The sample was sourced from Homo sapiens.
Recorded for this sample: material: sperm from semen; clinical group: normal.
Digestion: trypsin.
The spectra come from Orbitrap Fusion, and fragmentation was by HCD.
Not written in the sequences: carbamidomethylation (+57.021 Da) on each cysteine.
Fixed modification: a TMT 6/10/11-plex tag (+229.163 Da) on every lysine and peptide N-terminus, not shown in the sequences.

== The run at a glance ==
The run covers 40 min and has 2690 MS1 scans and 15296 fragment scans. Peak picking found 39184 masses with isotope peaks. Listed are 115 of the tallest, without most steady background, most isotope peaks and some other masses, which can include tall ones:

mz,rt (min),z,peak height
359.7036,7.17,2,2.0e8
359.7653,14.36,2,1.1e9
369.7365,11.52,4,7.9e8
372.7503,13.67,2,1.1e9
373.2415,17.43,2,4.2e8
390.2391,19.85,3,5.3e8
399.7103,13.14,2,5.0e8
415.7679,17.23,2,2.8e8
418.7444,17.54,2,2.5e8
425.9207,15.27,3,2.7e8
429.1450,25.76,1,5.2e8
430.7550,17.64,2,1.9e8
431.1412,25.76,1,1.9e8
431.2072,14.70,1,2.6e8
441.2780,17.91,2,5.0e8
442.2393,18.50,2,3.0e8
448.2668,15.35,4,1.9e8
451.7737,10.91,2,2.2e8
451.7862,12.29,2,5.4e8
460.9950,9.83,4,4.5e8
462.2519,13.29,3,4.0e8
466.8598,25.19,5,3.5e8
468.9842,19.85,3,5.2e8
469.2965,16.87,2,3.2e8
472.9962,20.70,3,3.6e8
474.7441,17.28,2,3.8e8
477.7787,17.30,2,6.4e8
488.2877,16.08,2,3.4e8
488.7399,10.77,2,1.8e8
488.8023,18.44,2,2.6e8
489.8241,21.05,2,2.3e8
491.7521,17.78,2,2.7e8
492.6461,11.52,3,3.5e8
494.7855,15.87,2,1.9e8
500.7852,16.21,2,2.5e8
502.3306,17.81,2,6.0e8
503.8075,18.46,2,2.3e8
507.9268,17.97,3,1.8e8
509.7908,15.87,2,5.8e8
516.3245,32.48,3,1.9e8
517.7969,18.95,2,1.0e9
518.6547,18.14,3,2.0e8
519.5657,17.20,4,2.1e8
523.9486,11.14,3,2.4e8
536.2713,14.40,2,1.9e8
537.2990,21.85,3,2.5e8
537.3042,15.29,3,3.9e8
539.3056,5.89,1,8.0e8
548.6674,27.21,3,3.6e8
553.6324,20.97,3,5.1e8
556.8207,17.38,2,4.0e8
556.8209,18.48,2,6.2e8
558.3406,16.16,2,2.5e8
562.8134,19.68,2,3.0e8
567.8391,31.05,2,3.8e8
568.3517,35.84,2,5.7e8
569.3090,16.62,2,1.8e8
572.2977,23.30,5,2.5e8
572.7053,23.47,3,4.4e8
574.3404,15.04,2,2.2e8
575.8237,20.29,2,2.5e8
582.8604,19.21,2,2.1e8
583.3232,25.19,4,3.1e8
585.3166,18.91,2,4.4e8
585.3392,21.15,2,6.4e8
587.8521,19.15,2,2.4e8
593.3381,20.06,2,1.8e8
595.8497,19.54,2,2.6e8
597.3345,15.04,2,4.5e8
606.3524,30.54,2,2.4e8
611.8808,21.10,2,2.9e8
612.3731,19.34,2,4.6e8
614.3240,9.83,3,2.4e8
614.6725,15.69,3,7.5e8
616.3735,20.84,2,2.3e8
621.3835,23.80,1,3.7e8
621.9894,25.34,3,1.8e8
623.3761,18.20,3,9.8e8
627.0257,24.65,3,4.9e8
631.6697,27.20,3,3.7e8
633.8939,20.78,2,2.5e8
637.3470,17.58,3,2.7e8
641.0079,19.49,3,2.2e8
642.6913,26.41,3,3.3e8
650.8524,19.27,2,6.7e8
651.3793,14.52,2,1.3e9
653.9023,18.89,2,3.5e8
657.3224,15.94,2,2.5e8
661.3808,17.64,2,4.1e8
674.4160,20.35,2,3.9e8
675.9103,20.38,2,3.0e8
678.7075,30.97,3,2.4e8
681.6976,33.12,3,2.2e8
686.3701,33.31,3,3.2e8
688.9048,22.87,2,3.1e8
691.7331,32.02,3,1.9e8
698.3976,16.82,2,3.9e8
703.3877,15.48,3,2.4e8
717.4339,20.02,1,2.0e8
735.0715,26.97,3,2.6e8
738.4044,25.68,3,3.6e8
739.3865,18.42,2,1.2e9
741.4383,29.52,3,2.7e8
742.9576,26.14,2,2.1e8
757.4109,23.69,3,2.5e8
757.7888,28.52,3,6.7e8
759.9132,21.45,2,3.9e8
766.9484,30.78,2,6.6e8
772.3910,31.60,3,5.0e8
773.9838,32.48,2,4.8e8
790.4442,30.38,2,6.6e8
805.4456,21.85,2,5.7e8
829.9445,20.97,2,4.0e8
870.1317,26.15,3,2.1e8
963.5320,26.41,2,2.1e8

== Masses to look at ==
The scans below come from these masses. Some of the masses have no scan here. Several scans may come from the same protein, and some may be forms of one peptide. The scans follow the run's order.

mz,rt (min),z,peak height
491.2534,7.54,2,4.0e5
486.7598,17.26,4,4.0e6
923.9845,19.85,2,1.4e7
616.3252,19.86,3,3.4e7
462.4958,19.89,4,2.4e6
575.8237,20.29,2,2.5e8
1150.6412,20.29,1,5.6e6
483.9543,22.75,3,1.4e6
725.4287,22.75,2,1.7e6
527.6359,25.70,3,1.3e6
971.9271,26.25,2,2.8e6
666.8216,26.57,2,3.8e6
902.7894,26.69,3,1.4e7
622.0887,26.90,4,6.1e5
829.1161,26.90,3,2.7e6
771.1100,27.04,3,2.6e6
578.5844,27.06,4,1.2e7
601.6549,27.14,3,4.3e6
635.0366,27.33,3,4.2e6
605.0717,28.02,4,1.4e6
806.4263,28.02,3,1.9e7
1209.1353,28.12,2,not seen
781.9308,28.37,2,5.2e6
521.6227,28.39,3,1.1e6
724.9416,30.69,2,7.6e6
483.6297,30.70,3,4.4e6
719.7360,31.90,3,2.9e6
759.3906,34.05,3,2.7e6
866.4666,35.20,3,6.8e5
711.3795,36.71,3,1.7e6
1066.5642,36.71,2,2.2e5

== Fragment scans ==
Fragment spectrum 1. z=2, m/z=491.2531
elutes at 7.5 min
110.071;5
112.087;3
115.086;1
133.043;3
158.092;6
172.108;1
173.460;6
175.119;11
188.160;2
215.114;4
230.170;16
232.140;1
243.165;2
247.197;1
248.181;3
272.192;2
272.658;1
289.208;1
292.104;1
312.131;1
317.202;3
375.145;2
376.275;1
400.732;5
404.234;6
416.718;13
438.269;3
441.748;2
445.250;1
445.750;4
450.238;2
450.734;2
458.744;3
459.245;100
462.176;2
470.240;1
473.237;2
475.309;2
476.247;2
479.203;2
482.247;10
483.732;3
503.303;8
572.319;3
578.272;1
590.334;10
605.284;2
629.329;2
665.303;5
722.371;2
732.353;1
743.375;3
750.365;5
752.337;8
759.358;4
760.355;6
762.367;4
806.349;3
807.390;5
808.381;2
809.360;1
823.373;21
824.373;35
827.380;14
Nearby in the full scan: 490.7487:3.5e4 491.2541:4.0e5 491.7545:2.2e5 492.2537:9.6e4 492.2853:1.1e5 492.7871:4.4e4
What each peak is: intact tag at 230.170 | y1 at 175.119 | b4 at 590.334 | prec-18^2 at 482.247 | b3 at 503.303 | y1-17 at 158.092 | b2 at 404.234 | y6 at 665.303 | b5 at 750.365 | b6 at 807.390 | y2-17 at 215.114 | Imm-C(cam) at 133.043 | Imm-R-17 at 112.087 | b1 at 317.202 | b4-18 at 572.319 | a5 at 722.371 | y3-17 at 375.145 | a3 at 475.309 | y4 at 479.203 | y4-17 at 462.176 | a1 at 289.208 | y2 at 232.140 | y5 at 578.272 | b5-18 at 732.353
Likeliest peptide: SSVSCGR
Est. probability: 99%
Source protein: Fatty acid synthase (FASN, P49327)

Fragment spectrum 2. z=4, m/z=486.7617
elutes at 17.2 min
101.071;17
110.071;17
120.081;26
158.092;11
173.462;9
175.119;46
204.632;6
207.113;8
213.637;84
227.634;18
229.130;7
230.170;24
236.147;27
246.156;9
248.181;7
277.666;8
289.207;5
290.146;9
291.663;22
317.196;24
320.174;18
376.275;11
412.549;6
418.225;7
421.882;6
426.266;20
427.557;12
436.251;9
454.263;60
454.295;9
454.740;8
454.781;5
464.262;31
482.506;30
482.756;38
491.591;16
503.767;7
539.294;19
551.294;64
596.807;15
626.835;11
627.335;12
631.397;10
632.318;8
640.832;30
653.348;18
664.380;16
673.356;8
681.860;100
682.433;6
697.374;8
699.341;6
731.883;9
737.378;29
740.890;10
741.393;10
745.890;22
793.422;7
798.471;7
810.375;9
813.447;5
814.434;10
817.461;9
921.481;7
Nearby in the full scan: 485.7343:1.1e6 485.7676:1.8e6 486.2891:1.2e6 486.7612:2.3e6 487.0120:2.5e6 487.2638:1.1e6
What each peak is: y12^2 at 681.860 | y5 at 551.294 | b2 at 454.263 | y1 at 175.119 | prec-17^4 M+1 at 482.756 | y4 at 464.262 | b9^2 at 640.832 | prec-17^4 at 482.506 | y13-17^2 at 737.378 | Imm-F at 120.081 | intact tag at 230.170 | b3^2 at 291.663 | y13^2 at 745.890 | a2 at 426.266 | y9^2 at 539.294 | y11^2 at 653.348 | b2^2 at 227.634 | b4^2 at 320.174 | Imm-H at 110.071 | Imm-Q at 101.071 | y6 at 664.380 | y10^2 at 596.807 | b9^3 at 427.557 | y1-17 at 158.092 | b11^2 M+1 at 741.393 | b11^2 at 740.890 | b2-18 at 436.251 | y2 at 246.156 | b11-18^2 at 731.883 | b10^2 at 697.374 | b9-17^2 at 632.318 | y8 at 921.481 | b7-17^2 at 503.767 | y2-17 at 229.130 | y7 at 793.422 | a1 at 289.207
Likeliest peptide: SHQGLDRQELSFAAR
Est. probability: 99%
Source protein: Fatty acid synthase (FASN, P49327)

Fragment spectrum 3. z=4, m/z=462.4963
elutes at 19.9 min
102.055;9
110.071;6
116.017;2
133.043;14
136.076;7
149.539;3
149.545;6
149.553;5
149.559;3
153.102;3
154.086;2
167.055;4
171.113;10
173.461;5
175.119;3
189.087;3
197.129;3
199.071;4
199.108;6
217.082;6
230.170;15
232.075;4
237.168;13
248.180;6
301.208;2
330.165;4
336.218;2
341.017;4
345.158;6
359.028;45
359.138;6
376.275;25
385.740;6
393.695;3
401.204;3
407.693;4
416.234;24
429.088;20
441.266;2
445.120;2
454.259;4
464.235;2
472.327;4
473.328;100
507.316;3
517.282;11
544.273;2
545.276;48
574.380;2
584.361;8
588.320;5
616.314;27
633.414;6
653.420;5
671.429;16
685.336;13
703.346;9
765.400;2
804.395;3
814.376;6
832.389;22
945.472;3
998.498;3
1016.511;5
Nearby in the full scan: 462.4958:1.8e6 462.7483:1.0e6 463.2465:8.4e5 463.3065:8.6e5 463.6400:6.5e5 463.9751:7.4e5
What each peak is: y2 at 473.328 | b3 at 545.276 | b4 at 616.314 | y1 at 376.275 | b2 at 416.234 | b6 at 832.389 | y4 at 671.429 | intact tag at 230.170 | Imm-C(cam) at 133.043 | y2^2 at 237.168 | b5-18 at 685.336 | a3 at 517.282 | PT-28 internal at 171.113 | Imm-E at 102.055 | b5 at 703.346 | PT internal at 199.108 | SE internal at 217.082 | CPT internal at 359.138 | LAC internal at 345.158 | b6-18 at 814.376 | y4-18 at 653.420 | a4 at 588.320 | b8 at 1016.511 | SE-18 internal at 199.071 | SEL internal at 330.165 | AC internal at 232.075 | SE-28 internal at 189.087 | b8-18 at 998.498 | b7 at 945.472 | ASEL internal at 401.204 | a6 at 804.395 | b1 at 301.208 | y4^2 at 336.218 | y3 at 574.380
Likeliest peptide: ADEASELACPTPK
Est. probability: 99%
Source protein: Fatty acid synthase (FASN, P49327)

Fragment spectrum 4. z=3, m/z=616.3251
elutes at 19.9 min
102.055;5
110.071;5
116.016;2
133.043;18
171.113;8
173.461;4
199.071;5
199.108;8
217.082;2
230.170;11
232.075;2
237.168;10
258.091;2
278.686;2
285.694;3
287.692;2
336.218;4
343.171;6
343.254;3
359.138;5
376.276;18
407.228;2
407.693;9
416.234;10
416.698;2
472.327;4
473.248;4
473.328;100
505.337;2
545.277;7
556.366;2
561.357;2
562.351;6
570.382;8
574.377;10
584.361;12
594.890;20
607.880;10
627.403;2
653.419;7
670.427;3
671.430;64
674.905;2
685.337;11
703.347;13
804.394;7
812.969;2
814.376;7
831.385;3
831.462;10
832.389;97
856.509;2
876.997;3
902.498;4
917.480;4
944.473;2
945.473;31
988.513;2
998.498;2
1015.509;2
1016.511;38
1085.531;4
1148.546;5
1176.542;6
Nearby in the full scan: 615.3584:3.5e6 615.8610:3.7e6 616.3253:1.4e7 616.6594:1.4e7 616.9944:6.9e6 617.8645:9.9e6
Same neutral mass as scan 3, at another charge and at about the same time. Recurring here: scan 3's b7, b8, y1, y2, y2^2, y3, y4 and y4^2.
What each peak is: y2 at 473.328 | b6 at 832.389 | y4 at 671.430 | b8 at 1016.511 | b7 at 945.473 | Imm-C(cam) at 133.043 | y1 at 376.276 | b5 at 703.347 | intact tag at 230.170 | b5-18 at 685.337 | b2 at 416.234 | y5 at 831.462 | y3 at 574.377 | y2^2 at 237.168 | PT-28 internal at 171.113 | PT internal at 199.108 | b3 at 545.277 | a6 at 804.394 | b6-18 at 814.376 | y4-18 at 653.419 | b9 at 1176.542 | SE-18 internal at 199.071 | Imm-E at 102.055 | CPT internal at 359.138 | a9 at 1148.546 | y6 at 902.498 | a7 at 917.480 | y4^2 at 336.218 | y3-18 at 556.366 | a8 at 988.513 | y5-18^2 at 407.228 | AC internal at 232.075 | CP internal at 258.091 | SE internal at 217.082 | y3^2 at 287.692 | b8-18 at 998.498 | y3-18^2 at 278.686
Likeliest peptide: ADEASELACPTPK
Est. probability: 99%
Source protein: Fatty acid synthase (FASN, P49327)

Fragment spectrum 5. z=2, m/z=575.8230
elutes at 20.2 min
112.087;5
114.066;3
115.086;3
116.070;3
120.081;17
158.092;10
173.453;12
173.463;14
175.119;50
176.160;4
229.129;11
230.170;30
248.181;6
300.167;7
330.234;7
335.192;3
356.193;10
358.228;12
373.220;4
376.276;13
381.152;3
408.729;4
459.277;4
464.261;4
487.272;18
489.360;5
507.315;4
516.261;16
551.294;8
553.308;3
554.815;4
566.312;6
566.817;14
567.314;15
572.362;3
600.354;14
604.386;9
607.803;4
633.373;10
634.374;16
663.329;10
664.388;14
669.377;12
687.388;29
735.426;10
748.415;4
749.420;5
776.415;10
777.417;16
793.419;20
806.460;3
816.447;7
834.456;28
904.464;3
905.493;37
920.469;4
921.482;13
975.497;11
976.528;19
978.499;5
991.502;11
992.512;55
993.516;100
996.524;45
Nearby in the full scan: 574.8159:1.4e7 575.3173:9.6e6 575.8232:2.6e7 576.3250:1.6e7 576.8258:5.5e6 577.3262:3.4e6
Compared with scan 2, this peptide measures about 793.39 Da lighter. Recurring here: scan 2's y1, y4, y5 and y7.
What each peak is: y1 at 175.119 | b6 at 905.493 | intact tag at 230.170 | b4 at 687.388 | b5 at 834.456 | y7 at 793.419 | b7 at 976.528 | b2 at 487.272 | Imm-F at 120.081 | prec-17^2 at 567.314 | b3 at 600.354 | prec-18^2 at 566.817 | b1 at 358.228 | b4-18 at 669.377 | y2-17 at 229.129 | y1-17 at 158.092 | y5 at 551.294 | y3-17 at 300.167 | b5-18 at 816.447 | a1 at 330.234 | Imm-R-17 at 112.087 | a2 at 459.277 | y4 at 464.261 | a5 at 806.460 | a3 at 572.362
Likeliest peptide: QELSFAAR
Est. probability: 99%
Source protein: Fatty acid synthase (FASN, P49327)

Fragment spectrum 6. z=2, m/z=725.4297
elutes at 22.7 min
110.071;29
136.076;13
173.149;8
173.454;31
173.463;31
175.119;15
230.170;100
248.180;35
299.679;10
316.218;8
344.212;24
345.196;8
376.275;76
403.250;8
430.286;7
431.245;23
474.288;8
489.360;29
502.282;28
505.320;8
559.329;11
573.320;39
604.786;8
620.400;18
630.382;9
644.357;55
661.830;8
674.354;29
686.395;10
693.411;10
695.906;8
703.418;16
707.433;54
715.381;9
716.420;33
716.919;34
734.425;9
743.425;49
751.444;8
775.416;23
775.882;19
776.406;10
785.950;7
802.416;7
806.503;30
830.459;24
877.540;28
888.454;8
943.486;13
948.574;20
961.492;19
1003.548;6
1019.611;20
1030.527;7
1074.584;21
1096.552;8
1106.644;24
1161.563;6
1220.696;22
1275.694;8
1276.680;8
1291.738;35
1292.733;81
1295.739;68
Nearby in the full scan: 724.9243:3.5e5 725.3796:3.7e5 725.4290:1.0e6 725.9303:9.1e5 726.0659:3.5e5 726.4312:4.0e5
What each peak is: intact tag at 230.170 | y1 at 376.275 | b5 at 644.357 | y4 at 707.433 | b6 at 743.425 | b4 at 573.320 | prec-17^2 at 716.919 | prec-18^2 at 716.420 | y5 at 806.503 | y2 at 489.360 | b3 at 502.282 | y6 at 877.540 | b1 at 344.212 | b7 at 830.459 | y9 at 1106.644 | b2 at 431.245 | b9 at 1074.584 | y8 at 1019.611 | y7 at 948.574 | b8 at 961.492 | y3 at 620.400 | b8-18 at 943.486 | a1 at 316.218 | a2 at 403.250 | a3 at 474.288
Likeliest peptide: NSAAAVSMLK
Est. probability: 99%
Source protein: Proteasome subunit alpha type-4 (PSMA4, P25789)

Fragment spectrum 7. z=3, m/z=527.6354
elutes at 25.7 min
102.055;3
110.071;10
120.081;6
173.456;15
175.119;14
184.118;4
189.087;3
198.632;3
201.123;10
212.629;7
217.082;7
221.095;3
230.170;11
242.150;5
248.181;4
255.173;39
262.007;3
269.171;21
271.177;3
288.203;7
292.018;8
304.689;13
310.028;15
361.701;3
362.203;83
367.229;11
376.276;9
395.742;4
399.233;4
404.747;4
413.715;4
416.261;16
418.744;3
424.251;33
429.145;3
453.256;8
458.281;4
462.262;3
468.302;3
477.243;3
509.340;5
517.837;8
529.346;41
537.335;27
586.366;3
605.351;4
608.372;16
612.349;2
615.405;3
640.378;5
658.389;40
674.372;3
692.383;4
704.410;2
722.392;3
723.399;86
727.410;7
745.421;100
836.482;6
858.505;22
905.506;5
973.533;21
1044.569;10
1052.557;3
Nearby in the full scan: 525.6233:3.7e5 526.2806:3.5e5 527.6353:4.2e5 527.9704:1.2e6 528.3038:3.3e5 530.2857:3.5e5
What each peak is: y6 at 745.421 | b5 at 723.399 | b5^2 at 362.203 | y4 at 529.346 | y5 at 658.389 | b2 at 424.251 | b3 at 537.335 | y7 at 858.505 | b3^2 at 269.171 | y8 at 973.533 | b4 at 608.372 | y3 at 416.261 | y1 at 175.119 | b4^2 at 304.689 | b1 at 367.229 | intact tag at 230.170 | y9 at 1044.569 | Imm-H at 110.071 | LS internal at 201.123 | b7-18^2 at 453.256 | b2^2 at 212.629 | y2 at 288.203 | y6-18 at 727.410 | SE internal at 217.082 | b6 at 836.482 | a3 at 509.340 | LQ internal at 242.150 | y5-18 at 640.378 | b7-18 at 905.506 | y3-17 at 399.233 | b1^2 at 184.118 | SE-28 internal at 189.087 | b7^2 at 462.262 | b6^2 at 418.744 | y2-17 at 271.177 | Imm-E at 102.055 | b8 at 1052.557
Likeliest peptide: HGLADLSELQLR
Est. probability: 99%
Source protein: Probable E3 ubiquitin-protein ligase HERC1 (HERC1, Q15751)

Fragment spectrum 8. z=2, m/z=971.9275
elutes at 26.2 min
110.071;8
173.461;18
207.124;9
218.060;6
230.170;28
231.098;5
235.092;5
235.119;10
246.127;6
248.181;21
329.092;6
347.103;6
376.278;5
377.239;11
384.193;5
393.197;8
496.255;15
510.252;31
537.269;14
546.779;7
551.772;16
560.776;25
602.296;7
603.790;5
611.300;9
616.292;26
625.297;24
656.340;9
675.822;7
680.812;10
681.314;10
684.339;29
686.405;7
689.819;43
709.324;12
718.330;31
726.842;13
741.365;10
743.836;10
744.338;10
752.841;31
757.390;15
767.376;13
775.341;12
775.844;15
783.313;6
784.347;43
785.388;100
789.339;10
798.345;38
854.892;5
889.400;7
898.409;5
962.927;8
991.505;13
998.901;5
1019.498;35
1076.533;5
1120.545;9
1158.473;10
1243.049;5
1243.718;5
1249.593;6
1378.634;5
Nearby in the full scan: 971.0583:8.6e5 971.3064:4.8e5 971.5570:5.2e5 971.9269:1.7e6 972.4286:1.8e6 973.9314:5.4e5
What each peak is: b4 at 785.388 | b9^2 at 689.819 | b11^2 at 798.345 | b6 at 1019.498 | b10^2 at 718.330 | b3 at 684.339 | intact tag at 230.170 | b8-18^2 at 616.292 | b7^2 at 560.776 | b8^2 at 625.297 | b7-18^2 at 551.772 | a4 at 757.390 | b2 at 537.269 | b4-18 at 767.376 | a6 at 991.505 | b10-18^2 at 709.324 | b1 at 377.239 | PH internal at 235.119 | b9-18^2 M+1 at 681.314 | b9-18^2 at 680.812 | y10 at 1158.473 | b11-18^2 at 789.339 | a3 at 656.340 | b7 at 1120.545 | PH-28 internal at 207.124 | Imm-H at 110.071 | prec-18^2 at 962.927 | b13-18^2 at 889.400 | EGC-18 internal at 329.092 | EGC internal at 347.103 | b8 at 1249.593 | GC internal at 218.060 | b9 at 1378.634 | y2 at 235.092 | TE internal at 231.098 | b12^2 at 854.892 | b13^2 at 898.409
Likeliest peptide: FCFTPHTEEGCLSE
Est. probability: 99%
Source protein: Fatty acid synthase (FASN, P49327)

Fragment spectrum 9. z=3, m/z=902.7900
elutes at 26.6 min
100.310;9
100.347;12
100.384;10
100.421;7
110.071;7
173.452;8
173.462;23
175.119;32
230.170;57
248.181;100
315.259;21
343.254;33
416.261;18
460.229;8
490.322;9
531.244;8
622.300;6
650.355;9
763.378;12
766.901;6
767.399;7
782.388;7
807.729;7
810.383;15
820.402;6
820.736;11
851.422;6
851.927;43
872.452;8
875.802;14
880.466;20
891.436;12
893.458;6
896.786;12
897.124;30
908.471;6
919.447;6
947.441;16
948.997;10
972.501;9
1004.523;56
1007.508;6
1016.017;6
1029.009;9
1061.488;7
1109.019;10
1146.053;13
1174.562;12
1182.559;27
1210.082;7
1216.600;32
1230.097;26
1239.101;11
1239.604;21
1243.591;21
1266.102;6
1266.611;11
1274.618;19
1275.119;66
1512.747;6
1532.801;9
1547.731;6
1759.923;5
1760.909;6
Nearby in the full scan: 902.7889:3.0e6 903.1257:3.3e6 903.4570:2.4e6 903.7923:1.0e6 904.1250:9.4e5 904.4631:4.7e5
What each peak is: no assignments
Likeliest peptide: none found

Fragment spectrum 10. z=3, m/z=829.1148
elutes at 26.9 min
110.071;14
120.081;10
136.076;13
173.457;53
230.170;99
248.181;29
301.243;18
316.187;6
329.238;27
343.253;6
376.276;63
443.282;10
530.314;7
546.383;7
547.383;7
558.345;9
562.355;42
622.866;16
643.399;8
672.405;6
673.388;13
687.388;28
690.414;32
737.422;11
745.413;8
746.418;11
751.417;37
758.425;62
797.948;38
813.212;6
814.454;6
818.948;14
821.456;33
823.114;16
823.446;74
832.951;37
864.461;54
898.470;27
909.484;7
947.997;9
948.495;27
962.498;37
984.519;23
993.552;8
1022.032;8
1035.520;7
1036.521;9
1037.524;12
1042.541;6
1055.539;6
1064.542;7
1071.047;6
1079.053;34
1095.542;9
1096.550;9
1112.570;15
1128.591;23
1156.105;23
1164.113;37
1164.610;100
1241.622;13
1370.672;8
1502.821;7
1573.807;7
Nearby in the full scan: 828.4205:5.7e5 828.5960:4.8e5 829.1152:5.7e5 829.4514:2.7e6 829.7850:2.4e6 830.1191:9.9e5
What each peak is: intact tag at 230.170 | prec-17^3 at 823.446 | y1 at 376.276 | b5 at 758.425 | y9^2 at 864.461 | y2 at 562.355 | b9^2 at 751.417 | b10^2 at 832.951 | b12^2 at 962.498 | y13^2 at 1079.053 | y4 at 821.456 | y3 at 690.414 | b8^2 at 687.388 | b1 at 329.238 | b11^2 at 898.470 | y5 at 984.519 | a1 at 301.243 | b7^2 at 622.866 | prec-18^3 at 823.114 | y6 at 1112.570 | y3-17 at 673.388 | Imm-Y at 136.076 | y7 at 1241.622 | b2 at 443.282 | y6-17 M+1 at 1096.550 | y6-17 at 1095.542 | b6^2 at 558.345 | b4 at 643.399 | y12^2 at 1022.032 | y8 at 1370.672 | b3 at 530.314 | b13^2 at 1055.539 | y3-18 at 672.405
Likeliest peptide: VNSLDKEEQYMQWK
Est. probability: 99%
Source protein: Cilia- and flagella-associated protein 44 (CFAP44, Q96MT7)

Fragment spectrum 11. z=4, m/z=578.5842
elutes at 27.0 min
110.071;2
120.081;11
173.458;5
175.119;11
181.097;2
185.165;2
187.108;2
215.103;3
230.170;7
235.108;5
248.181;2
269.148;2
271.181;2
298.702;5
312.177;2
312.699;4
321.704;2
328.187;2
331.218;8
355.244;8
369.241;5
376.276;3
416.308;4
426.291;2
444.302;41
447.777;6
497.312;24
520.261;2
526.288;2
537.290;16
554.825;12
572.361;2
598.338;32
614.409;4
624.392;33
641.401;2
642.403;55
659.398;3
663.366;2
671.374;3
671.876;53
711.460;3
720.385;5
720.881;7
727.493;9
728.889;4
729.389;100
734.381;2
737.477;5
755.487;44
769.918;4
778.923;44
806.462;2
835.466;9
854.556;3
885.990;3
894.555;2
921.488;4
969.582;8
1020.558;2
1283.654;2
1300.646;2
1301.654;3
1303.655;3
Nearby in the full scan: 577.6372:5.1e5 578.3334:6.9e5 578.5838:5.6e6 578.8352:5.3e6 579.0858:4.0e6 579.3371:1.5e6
What each peak is: y10^2 at 729.389 | b4 at 642.403 | y9^2 at 671.876 | y11^2 at 778.923 | b5 at 755.487 | b2 at 444.302 | b4-18 at 624.392 | y8^2 at 598.338 | y6^2 at 497.312 | y4 at 537.290 | y7^2 at 554.825 | Imm-F at 120.081 | y1 at 175.119 | y12^2 at 835.466 | a5 at 727.493 | b1 at 331.218 | b7 at 969.582 | y10-17^2 at 720.881 | intact tag at 230.170 | y5^2 at 447.777 | y10-18^2 at 720.385 | b5-18 at 737.477 | FS internal at 235.108 | a4 at 614.409 | a2 at 416.308 | y11-18^2 at 769.918 | y13^2 at 885.990 | b6 at 854.556 | VD internal at 215.103 | y4-17 at 520.261 | y9-17^2 at 663.366 | y4^2 at 269.148 | Imm-H at 110.071 | b2-18 at 426.291 | VD-28 internal at 187.108 | LVD internal at 328.187 | y5 at 894.555 | DVK internal at 572.361 | PTLVD internal at 526.288 | y2 at 312.177
Likeliest peptide: TIPTLVDFSDVKPQHR
Est. probability: 99%
Source protein: Protein SPMIP7 (SPMIP7, A4D263)

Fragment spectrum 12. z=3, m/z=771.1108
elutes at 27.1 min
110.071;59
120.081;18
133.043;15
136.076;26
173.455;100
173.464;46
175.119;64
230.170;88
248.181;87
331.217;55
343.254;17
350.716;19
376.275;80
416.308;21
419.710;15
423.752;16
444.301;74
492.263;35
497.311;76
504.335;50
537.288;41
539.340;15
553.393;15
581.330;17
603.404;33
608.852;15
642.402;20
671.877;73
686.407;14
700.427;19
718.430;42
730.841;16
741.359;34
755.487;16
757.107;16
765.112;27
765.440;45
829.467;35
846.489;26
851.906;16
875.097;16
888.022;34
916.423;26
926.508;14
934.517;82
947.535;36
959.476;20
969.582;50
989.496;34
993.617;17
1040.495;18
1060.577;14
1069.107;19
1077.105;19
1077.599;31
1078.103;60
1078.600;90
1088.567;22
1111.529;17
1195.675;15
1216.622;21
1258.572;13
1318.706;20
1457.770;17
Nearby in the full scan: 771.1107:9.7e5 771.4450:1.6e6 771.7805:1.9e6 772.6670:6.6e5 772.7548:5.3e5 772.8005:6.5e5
The same neutral mass as scan 11, at another charge and at about the same time. Recurring here: scan 11's b2, b4, b5, b7, y1, y4, y6^2 and y9^2.
What each peak is: intact tag at 230.170 | y14^2 at 934.517 | y6^2 at 497.311 | b2 at 444.301 | y9^2 at 671.877 | y1 at 175.119 | Imm-H at 110.071 | b1 at 331.217 | b7 at 969.582 | prec-17^3 at 765.440 | y4 at 537.288 | b12^2 at 888.022 | prec-18^3 at 765.112 | a2 at 416.308 | b10 at 1318.706 | b4 at 642.402 | b15^2 at 1069.107 | Imm-F at 120.081 | y6 at 993.617 | y10 at 1457.770 | b5 at 755.487 | y8 at 1195.675
Likeliest peptide: TIPTLVDFSDVKPQHR
Est. probability: 99%
Source protein: Protein SPMIP7 (SPMIP7, A4D263)

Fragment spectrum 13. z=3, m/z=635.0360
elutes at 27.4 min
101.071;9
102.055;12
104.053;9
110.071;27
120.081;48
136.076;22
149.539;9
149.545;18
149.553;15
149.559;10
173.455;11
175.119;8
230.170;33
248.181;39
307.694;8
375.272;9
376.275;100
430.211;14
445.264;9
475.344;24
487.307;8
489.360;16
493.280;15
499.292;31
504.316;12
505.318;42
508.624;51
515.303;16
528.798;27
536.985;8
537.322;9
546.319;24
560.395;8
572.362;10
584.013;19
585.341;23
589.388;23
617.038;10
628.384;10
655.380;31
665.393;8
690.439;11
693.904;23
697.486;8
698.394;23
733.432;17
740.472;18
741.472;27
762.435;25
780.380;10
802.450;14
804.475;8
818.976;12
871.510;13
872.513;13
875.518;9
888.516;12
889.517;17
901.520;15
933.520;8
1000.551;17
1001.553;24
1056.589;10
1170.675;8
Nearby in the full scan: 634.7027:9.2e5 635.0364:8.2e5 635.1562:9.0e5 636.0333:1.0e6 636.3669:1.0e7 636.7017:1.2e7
What each peak is: y1 at 376.275 | y2 at 505.318 | intact tag at 230.170 | b7^2 at 528.798 | b8^2 at 585.341 | y4 at 733.432 | b6^2 at 493.280 | Imm-E at 102.055 | b7 at 1056.589 | y2-18 at 487.307 | b3^2 at 307.694
Likeliest peptide: RLDIEEALVEEK via the M+1 peak
Est. probability: 99%
Source protein: Cilia- and flagella-associated protein 44 (CFAP44, Q96MT7)

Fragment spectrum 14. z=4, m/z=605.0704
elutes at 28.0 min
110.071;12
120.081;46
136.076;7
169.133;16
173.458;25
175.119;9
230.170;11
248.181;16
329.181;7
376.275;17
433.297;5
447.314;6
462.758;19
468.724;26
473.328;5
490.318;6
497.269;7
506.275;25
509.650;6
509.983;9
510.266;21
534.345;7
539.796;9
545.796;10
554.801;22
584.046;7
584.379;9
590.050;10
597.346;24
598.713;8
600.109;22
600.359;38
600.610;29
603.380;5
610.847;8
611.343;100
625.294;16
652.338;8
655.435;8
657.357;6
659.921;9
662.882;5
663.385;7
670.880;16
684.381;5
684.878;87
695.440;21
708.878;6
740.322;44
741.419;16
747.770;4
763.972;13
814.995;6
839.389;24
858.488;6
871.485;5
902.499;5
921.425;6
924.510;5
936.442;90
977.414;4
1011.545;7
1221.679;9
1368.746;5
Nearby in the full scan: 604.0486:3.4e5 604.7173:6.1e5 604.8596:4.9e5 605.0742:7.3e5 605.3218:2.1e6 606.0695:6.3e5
What each peak is: b9^2 at 611.343 | y8 at 936.442 | b10^2 at 684.878 | Imm-F at 120.081 | y6 at 740.322 | y8^2 at 468.724 | b7^2 at 506.275 | y7 at 839.389 | b8^2 at 554.801 | y4 at 510.266 | b6^2 at 462.758 | y5 at 625.294 | b11^2 at 741.419 | intact tag at 230.170 | b8-18^2 at 545.796 | b9 at 1221.679 | y1 at 175.119 | b7-18^2 at 497.269 | b7 at 1011.545 | b10 at 1368.746 | b6 at 924.510
Likeliest peptide: RPTPQDSPIFLPVDDTSFR
Est. probability: 99%
Source protein: Fatty acid synthase (FASN, P49327)

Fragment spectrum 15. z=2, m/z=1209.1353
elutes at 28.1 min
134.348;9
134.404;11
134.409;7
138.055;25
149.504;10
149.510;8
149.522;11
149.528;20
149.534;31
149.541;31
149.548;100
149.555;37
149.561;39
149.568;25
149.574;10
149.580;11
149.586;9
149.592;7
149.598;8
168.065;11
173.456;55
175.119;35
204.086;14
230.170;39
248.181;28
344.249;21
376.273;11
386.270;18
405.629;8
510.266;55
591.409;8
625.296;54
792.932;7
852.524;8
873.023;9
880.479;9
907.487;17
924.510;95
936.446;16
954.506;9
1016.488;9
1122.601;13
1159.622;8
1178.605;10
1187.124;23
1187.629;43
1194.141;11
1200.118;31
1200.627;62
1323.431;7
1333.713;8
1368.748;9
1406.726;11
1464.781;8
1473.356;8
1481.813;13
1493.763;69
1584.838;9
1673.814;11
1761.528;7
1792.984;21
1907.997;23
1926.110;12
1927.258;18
The same neutral mass as scan 14, at another charge and at about the same time. Shared peaks include that scan's b6, b10, y1, y4, y5 and y8.
What each peak is: b6 at 924.510 | y13 at 1493.763 | prec-17^2 at 1200.627 | y4 at 510.266 | y5 at 625.296 | intact tag at 230.170 | y1 at 175.119 | prec-18^2 at 1200.118 | b15 at 1907.997 | b14 at 1792.984 | b1 at 386.270 | b6-17 at 907.487 | y8 at 936.446 | b11 at 1481.813 | y12 at 1406.726 | b10 at 1368.748 | y18^2 at 1016.488 | b15^2 at 954.506 | b11-17 at 1464.781
Likeliest peptide: RPTPQDSPIFLPVDDTSFR
Est. probability: 90%
Source protein: Fatty acid synthase (FASN, P49327)

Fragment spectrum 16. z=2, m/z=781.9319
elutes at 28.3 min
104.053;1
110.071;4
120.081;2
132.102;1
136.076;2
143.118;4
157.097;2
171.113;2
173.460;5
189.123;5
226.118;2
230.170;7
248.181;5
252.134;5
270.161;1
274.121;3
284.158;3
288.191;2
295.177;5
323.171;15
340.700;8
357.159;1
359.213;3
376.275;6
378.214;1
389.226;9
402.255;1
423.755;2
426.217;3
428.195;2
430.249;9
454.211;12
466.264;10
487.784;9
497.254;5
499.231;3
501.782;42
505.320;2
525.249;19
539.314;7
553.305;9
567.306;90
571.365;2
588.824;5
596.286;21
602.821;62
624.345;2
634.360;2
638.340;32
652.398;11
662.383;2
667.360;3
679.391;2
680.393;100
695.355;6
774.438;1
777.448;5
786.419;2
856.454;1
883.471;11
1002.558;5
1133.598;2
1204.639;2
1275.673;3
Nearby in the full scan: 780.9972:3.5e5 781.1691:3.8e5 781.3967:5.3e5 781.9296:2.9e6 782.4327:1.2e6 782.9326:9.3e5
What each peak is: b4 at 680.393 | b3 at 567.306 | b10^2 at 602.821 | b8^2 at 501.782 | b11^2 at 638.340 | PPGAMA internal at 525.249 | PPGA internal at 323.171 | PPGAM internal at 454.211 | a4 at 652.398 | y10 at 883.471 | b7^2 at 466.264 | b2 at 430.249 | a3 at 539.314 | intact tag at 230.170 | PPG internal at 252.134 | y2 at 189.123 | b8 at 1002.558 | b5 at 777.448 | Imm-H at 110.071 | b1 at 359.213 | AMA internal at 274.121 | PGAMAA internal at 499.231 | b11 at 1275.673 | y3 at 288.191 | b10 at 1204.639 | y2-18 at 171.113 | b9 at 1133.598 | PGAMA internal at 428.195 | PGA internal at 226.118 | VG internal at 157.097 | b4-18 at 662.383 | y9 at 786.419 | a2 at 402.255 | y1 at 132.102 | PGAM internal at 357.159 | Imm-M at 104.053
Likeliest peptide: EAHLPPGAMAAVGL
Est. probability: 99%
Source protein: Fatty acid synthase (FASN, P49327)

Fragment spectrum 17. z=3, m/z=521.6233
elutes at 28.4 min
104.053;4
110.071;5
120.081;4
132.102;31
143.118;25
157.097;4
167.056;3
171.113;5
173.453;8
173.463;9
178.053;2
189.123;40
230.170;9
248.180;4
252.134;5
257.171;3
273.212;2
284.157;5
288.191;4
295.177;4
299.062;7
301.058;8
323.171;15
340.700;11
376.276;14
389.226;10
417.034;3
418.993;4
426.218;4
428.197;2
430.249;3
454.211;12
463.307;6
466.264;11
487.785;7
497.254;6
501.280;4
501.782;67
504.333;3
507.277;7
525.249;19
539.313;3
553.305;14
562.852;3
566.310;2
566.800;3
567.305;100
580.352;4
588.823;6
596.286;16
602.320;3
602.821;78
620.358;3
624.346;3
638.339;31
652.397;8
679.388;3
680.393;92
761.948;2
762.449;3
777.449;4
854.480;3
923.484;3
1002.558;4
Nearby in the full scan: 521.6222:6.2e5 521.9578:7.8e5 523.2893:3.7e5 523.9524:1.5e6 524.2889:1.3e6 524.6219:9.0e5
The same neutral mass as scan 16, in a different charge state and at about the same time. Shared peaks include scan 16's b7^2, b8, b8^2, b10^2, b11^2, y1, y2 and y3.
What each peak is: b3 at 567.305 | b4 at 680.393 | b10^2 at 602.821 | b8^2 at 501.782 | y2 at 189.123 | b11^2 at 638.339 | y1 at 132.102 | PPGAMA internal at 525.249 | PPGA internal at 323.171 | PPGAM internal at 454.211 | b7^2 at 466.264 | b4^2 at 340.700 | b5^2 at 389.226 | intact tag at 230.170 | a4 at 652.397 | y2-18 at 171.113 | Imm-H at 110.071 | PPG internal at 252.134 | b3^2 at 284.157 | b8 at 1002.558 | b5 at 777.449 | VG internal at 157.097 | y3 at 288.191 | Imm-M at 104.053 | a3 at 539.313 | b2 at 430.249 | PGAMA internal at 428.197
Likeliest peptide: EAHLPPGAMAAVGL
Est. probability: 98%
Source protein: Fatty acid synthase (FASN, P49327)

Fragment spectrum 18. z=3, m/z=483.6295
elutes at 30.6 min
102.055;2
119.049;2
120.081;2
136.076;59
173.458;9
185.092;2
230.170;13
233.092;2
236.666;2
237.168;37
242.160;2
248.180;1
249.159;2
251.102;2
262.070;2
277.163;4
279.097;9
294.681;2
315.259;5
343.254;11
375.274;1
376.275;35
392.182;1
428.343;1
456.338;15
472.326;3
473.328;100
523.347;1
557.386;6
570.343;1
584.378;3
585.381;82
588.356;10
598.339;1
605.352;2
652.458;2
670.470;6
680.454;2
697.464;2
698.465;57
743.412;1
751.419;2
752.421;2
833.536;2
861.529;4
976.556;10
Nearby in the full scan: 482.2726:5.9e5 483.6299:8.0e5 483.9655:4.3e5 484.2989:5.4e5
What each peak is: y2 at 473.328 | b3 at 585.381 | Imm-Y at 136.076 | b4 at 698.465 | y2^2 at 237.168 | y1 at 376.275 | b2 at 456.338 | intact tag at 230.170 | b1 at 343.254 | b6 at 976.556 | y3 at 588.356 | YD internal at 279.097 | a4 at 670.470 | a3 at 557.386 | a1 at 315.259 | b5 at 861.529 | b4-18 at 680.454 | YD-28 internal at 251.102 | y4 at 751.419 | y3^2 at 294.681 | Imm-E at 102.055 | a5 at 833.536 | y3-18 at 570.343 | LYD internal at 392.182 | a2 at 428.343
Likeliest peptide: ILELYDPK
Est. probability: 99%
Source protein: Cilia- and flagella-associated protein 44 (CFAP44, Q96MT7)

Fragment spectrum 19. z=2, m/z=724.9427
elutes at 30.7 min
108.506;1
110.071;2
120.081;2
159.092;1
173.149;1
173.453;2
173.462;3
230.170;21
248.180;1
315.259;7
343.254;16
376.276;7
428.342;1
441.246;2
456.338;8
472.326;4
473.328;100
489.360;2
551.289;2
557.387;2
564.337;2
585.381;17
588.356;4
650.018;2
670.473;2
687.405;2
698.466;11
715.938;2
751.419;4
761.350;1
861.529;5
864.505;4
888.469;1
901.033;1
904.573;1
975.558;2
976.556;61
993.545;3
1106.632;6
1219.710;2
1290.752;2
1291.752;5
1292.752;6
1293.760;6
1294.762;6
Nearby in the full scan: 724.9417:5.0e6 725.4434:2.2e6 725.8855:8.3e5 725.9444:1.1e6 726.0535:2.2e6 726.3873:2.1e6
The same neutral mass as scan 18, at another charge and at about the same time. Recurring here: scan 18's b3, b4, b5, b6, y1, y2, y3 and y4.
What each peak is: y2 at 473.328 | b6 at 976.556 | intact tag at 230.170 | b3 at 585.381 | b1 at 343.254 | b4 at 698.466 | b2 at 456.338 | y1 at 376.276 | a1 at 315.259 | y7 at 1106.632 | b5 at 861.529 | y3 at 588.356 | y4 at 751.419 | y5 at 864.505 | y6 at 993.545 | a3 at 557.387 | prec-18^2 at 715.938 | a4 at 670.473 | a2 at 428.342
Likeliest peptide: ILELYDPK
Est. probability: 99%
Source protein: Cilia- and flagella-associated protein 44 (CFAP44, Q96MT7)

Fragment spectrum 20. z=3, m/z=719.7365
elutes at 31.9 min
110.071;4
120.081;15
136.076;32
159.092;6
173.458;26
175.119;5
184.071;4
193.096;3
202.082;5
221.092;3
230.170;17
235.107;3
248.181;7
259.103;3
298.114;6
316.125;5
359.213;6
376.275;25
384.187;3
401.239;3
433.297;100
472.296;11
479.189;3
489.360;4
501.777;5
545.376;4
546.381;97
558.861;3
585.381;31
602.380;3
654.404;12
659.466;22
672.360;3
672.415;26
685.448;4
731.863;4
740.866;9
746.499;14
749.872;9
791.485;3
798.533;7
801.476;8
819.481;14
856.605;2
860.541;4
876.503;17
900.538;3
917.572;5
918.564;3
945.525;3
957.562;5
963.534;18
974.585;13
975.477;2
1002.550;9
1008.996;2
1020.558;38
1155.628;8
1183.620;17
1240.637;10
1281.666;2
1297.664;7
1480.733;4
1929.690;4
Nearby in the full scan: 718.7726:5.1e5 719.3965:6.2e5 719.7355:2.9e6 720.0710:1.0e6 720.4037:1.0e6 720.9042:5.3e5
What each peak is: y2 at 433.297 | y3 at 546.381 | b8 at 1020.558 | Imm-Y at 136.076 | b3 at 585.381 | b4 at 672.415 | y1 at 376.275 | y4 at 659.466 | b7 at 963.534 | b6 at 876.503 | b9 at 1183.620 | intact tag at 230.170 | Imm-F at 120.081 | b5 at 819.481 | y5 at 746.499 | y8 at 974.585 | b4-18 at 654.404 | b2 at 472.296 | b10 at 1240.637 | b8-18 at 1002.550 | b5-18 at 801.476 | a9 at 1155.628 | b11 at 1297.664 | b1 at 359.213 | y8-17 at 957.562 | NS internal at 202.082 | GGNS internal at 316.125 | b13-18 at 1480.733 | y6 at 860.541 | NS-18 internal at 184.071 | GY-28 internal at 193.096 | b7-18 at 945.525 | SF internal at 235.107 | a5 at 791.485 | GY internal at 221.092 | GNS internal at 259.103 | y7-17 at 900.538
Likeliest peptide: EIISFGSGYGGNSLLGK
Est. probability: 99%
Source protein: Phosphoenolpyruvate carboxykinase [GTP], mitochondrial (PCK2, Q16822) (or a close relative)

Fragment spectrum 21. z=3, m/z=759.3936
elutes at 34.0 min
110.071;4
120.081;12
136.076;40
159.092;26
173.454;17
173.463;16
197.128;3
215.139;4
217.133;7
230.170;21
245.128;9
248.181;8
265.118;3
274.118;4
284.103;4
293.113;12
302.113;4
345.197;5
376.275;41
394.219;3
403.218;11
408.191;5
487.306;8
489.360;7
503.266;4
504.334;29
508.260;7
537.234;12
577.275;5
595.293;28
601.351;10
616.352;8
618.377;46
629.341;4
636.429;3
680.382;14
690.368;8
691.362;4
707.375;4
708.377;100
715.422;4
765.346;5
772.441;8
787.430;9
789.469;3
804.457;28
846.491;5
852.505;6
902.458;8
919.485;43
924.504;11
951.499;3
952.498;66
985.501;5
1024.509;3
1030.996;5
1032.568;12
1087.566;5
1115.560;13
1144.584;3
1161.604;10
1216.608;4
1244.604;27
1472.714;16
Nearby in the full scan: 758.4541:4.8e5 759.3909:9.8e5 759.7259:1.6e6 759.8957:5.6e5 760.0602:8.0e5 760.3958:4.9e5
What each peak is: b4 at 708.377 | b6 at 952.498 | y3 at 618.377 | y5 at 919.485 | y1 at 376.275 | Imm-Y at 136.076 | y2 at 504.334 | b3 at 595.293 | y4 at 804.457 | b8 at 1244.604 | Imm-W at 159.092 | intact tag at 230.170 | b10 at 1472.714 | a4 at 680.382 | b7 at 1115.560 | YE internal at 293.113 | PFYE internal at 537.234 | Imm-F at 120.081 | y6 at 1032.568 | a6 at 924.504 | y3-17 at 601.351 | y7 at 1161.604 | PF internal at 245.128 | y2-17 at 487.306 | y5-17 at 902.458 | b4-18 at 690.368 | b2 at 508.260 | PF-28 internal at 217.133 | b1 at 345.197 | PFY internal at 408.191 | PFYEID internal at 765.346 | a7 at 1087.566 | DW-28 internal at 274.118 | a8 at 1216.608 | DW internal at 302.113 | y4-17^2 at 394.219 | YE-28 internal at 265.118 | y7-17 at 1144.584
Likeliest peptide: DYSLPFYEIDWNQK
Est. probability: 99%
Source protein: Protein SPMIP3 (SPMIP3, Q5SVJ3)

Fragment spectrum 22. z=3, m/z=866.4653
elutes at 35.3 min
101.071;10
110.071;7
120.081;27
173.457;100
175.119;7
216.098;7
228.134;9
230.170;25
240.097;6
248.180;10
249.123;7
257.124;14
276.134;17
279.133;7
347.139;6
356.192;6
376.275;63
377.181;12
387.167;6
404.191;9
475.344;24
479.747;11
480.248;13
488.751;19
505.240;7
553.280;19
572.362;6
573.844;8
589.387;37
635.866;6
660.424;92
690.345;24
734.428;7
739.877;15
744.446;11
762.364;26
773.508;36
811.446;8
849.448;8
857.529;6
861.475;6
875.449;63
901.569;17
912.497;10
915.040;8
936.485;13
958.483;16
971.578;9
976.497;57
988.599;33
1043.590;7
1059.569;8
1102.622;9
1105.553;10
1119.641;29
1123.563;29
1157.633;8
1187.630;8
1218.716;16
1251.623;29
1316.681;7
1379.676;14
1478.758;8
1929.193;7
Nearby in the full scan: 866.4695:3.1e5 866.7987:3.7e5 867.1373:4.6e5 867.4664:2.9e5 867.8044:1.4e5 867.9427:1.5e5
What each peak is: y4 at 660.424 | b5 at 875.449 | y1 at 376.275 | b6 at 976.497 | y3 at 589.387 | y5 at 773.508 | y7 at 988.599 | y8 at 1119.641 | b8 at 1251.623 | b7 at 1123.563 | Imm-F at 120.081 | b4 at 762.364 | intact tag at 230.170 | y2 at 475.344 | FQ internal at 276.134 | y6 at 901.569 | b6-18 at 958.483 | y9 at 1218.716 | QQ internal at 257.124 | b9 at 1379.676 | TFQ internal at 377.181 | b7-18 at 1105.553 | Imm-Q at 101.071 | b6-64 at 912.497 | QV internal at 228.134 | FQQ internal at 404.191 | y8-17 at 1102.622 | y7-17 at 971.578 | b10 at 1478.758 | y12^2 at 811.446 | b8-64 at 1187.630 | b7-64 at 1059.569 | TF internal at 249.123 | SQ internal at 216.098 | TFQQ internal at 505.240 | QQV internal at 356.192 | y3-17 at 572.362 | MSQ internal at 347.139
Likeliest peptide: M(+15.99)QQEITFQQVMSQIANVK
Est. probability: 99%
Source protein: Mitochondrial calcium uniporter regulator 1 (MCUR1, Q96AQ8)

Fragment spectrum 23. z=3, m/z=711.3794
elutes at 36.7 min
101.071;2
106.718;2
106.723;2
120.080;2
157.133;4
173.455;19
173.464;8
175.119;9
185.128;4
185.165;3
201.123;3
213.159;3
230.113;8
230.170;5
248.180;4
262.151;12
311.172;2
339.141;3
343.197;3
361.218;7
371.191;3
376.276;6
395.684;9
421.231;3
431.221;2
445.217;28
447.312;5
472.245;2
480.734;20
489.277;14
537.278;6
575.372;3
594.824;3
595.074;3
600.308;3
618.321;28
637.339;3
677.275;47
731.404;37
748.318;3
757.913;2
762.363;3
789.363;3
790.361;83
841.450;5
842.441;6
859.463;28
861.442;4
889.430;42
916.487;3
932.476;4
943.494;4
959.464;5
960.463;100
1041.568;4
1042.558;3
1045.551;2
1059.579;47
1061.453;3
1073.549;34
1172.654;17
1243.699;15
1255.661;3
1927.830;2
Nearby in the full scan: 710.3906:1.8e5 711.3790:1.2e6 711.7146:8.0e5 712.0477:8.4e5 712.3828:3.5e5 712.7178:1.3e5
What each peak is: b7 at 960.463 | b5 at 790.361 | b4 at 677.275 | y9 at 1059.579 | b6 at 889.430 | y6 at 731.404 | b8 at 1073.549 | y5 at 618.321 | y7 at 859.463 | y10 at 1172.654 | y11 at 1243.699 | y4 at 489.277 | y2 at 262.151 | y1 at 175.119 | TQ internal at 230.113 | y3 at 361.218 | y7-17 at 842.441 | intact tag at 230.170 | y7-18 at 841.450 | AI-28 internal at 157.133 | y9-18 at 1041.568 | AI internal at 185.128 | a7 at 932.476 | LV-28 internal at 185.165 | b10-18 at 1255.661 | LV internal at 213.159 | y5-18 at 600.308 | y9-17 at 1042.558 | VT internal at 201.123 | QLE internal at 371.191 | a5 at 762.363 | TQL internal at 343.197 | y7-18^2 at 421.231 | Imm-Q at 101.071 | a8 at 1045.551
Likeliest peptide: DCGDLVAIVTQLEQVSR
Est. probability: 99%
Source protein: Ankyrin repeat and MYND domain-containing protein 1 (ANKMY1, Q9P2S6)

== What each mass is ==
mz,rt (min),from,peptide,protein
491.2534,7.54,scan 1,SSVSCGR,FASN
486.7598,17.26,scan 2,SHQGLDRQELSFAAR,FASN
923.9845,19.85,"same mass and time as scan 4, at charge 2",ADEASELACPTPK,FASN
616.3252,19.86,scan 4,ADEASELACPTPK,FASN
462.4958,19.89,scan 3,ADEASELACPTPK,FASN
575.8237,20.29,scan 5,QELSFAAR,FASN
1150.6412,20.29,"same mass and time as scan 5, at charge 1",QELSFAAR,FASN
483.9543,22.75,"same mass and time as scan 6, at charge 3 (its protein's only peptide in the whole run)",NSAAAVSMLK,PSMA4 (rests on one peptide)
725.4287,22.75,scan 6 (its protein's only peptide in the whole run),NSAAAVSMLK,PSMA4 (rests on one peptide)
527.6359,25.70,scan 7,HGLADLSELQLR,HERC1
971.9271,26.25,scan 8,FCFTPHTEEGCLSE,FASN
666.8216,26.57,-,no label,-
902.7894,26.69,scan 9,no label,-
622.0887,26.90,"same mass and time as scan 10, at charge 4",VNSLDKEEQYMQWK,CFAP44
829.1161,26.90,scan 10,VNSLDKEEQYMQWK,CFAP44
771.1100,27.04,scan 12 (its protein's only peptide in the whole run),TIPTLVDFSDVKPQHR,SPMIP7 (rests on one peptide)
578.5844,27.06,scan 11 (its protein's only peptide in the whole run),TIPTLVDFSDVKPQHR,SPMIP7 (rests on one peptide)
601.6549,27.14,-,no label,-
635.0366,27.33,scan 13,RLDIEEALVEEK via the M+1 peak,CFAP44
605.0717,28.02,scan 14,RPTPQDSPIFLPVDDTSFR,FASN
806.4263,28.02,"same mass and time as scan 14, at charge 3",RPTPQDSPIFLPVDDTSFR,FASN
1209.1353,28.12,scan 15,RPTPQDSPIFLPVDDTSFR,FASN
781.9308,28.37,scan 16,EAHLPPGAMAAVGL,FASN
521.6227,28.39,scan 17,EAHLPPGAMAAVGL,FASN
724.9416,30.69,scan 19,ILELYDPK,CFAP44
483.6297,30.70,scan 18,ILELYDPK,CFAP44
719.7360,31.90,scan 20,EIISFGSGYGGNSLLGK,PCK2 (or a close relative)
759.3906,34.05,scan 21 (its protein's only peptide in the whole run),DYSLPFYEIDWNQK,SPMIP3 (rests on one peptide)
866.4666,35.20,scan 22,M(+15.99)QQEITFQQVMSQIANVK,MCUR1
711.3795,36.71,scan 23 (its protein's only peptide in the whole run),DCGDLVAIVTQLEQVSR,ANKMY1 (rests on one peptide)
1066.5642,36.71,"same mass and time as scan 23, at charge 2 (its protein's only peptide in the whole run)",DCGDLVAIVTQLEQVSR,ANKMY1 (rests on one peptide)

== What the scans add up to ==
- Scans 1, 2, 3, 4, 5, 8, 14, 15, 16 and 17: 7 peptides of Fatty acid synthase (FASN, P49327). These scans cover residues 612-625, 1117-1130, 1405-1423, 2020-2026, 2194-2206 and 2407-2421 of its 2511 residues.
- Scans 10, 13, 18 and 19: 3 peptides of Cilia- and flagella-associated protein 44 (CFAP44, Q96MT7). These scans cover residues 542-549, 1429-1442 and 1559-1570 of its 1854 residues.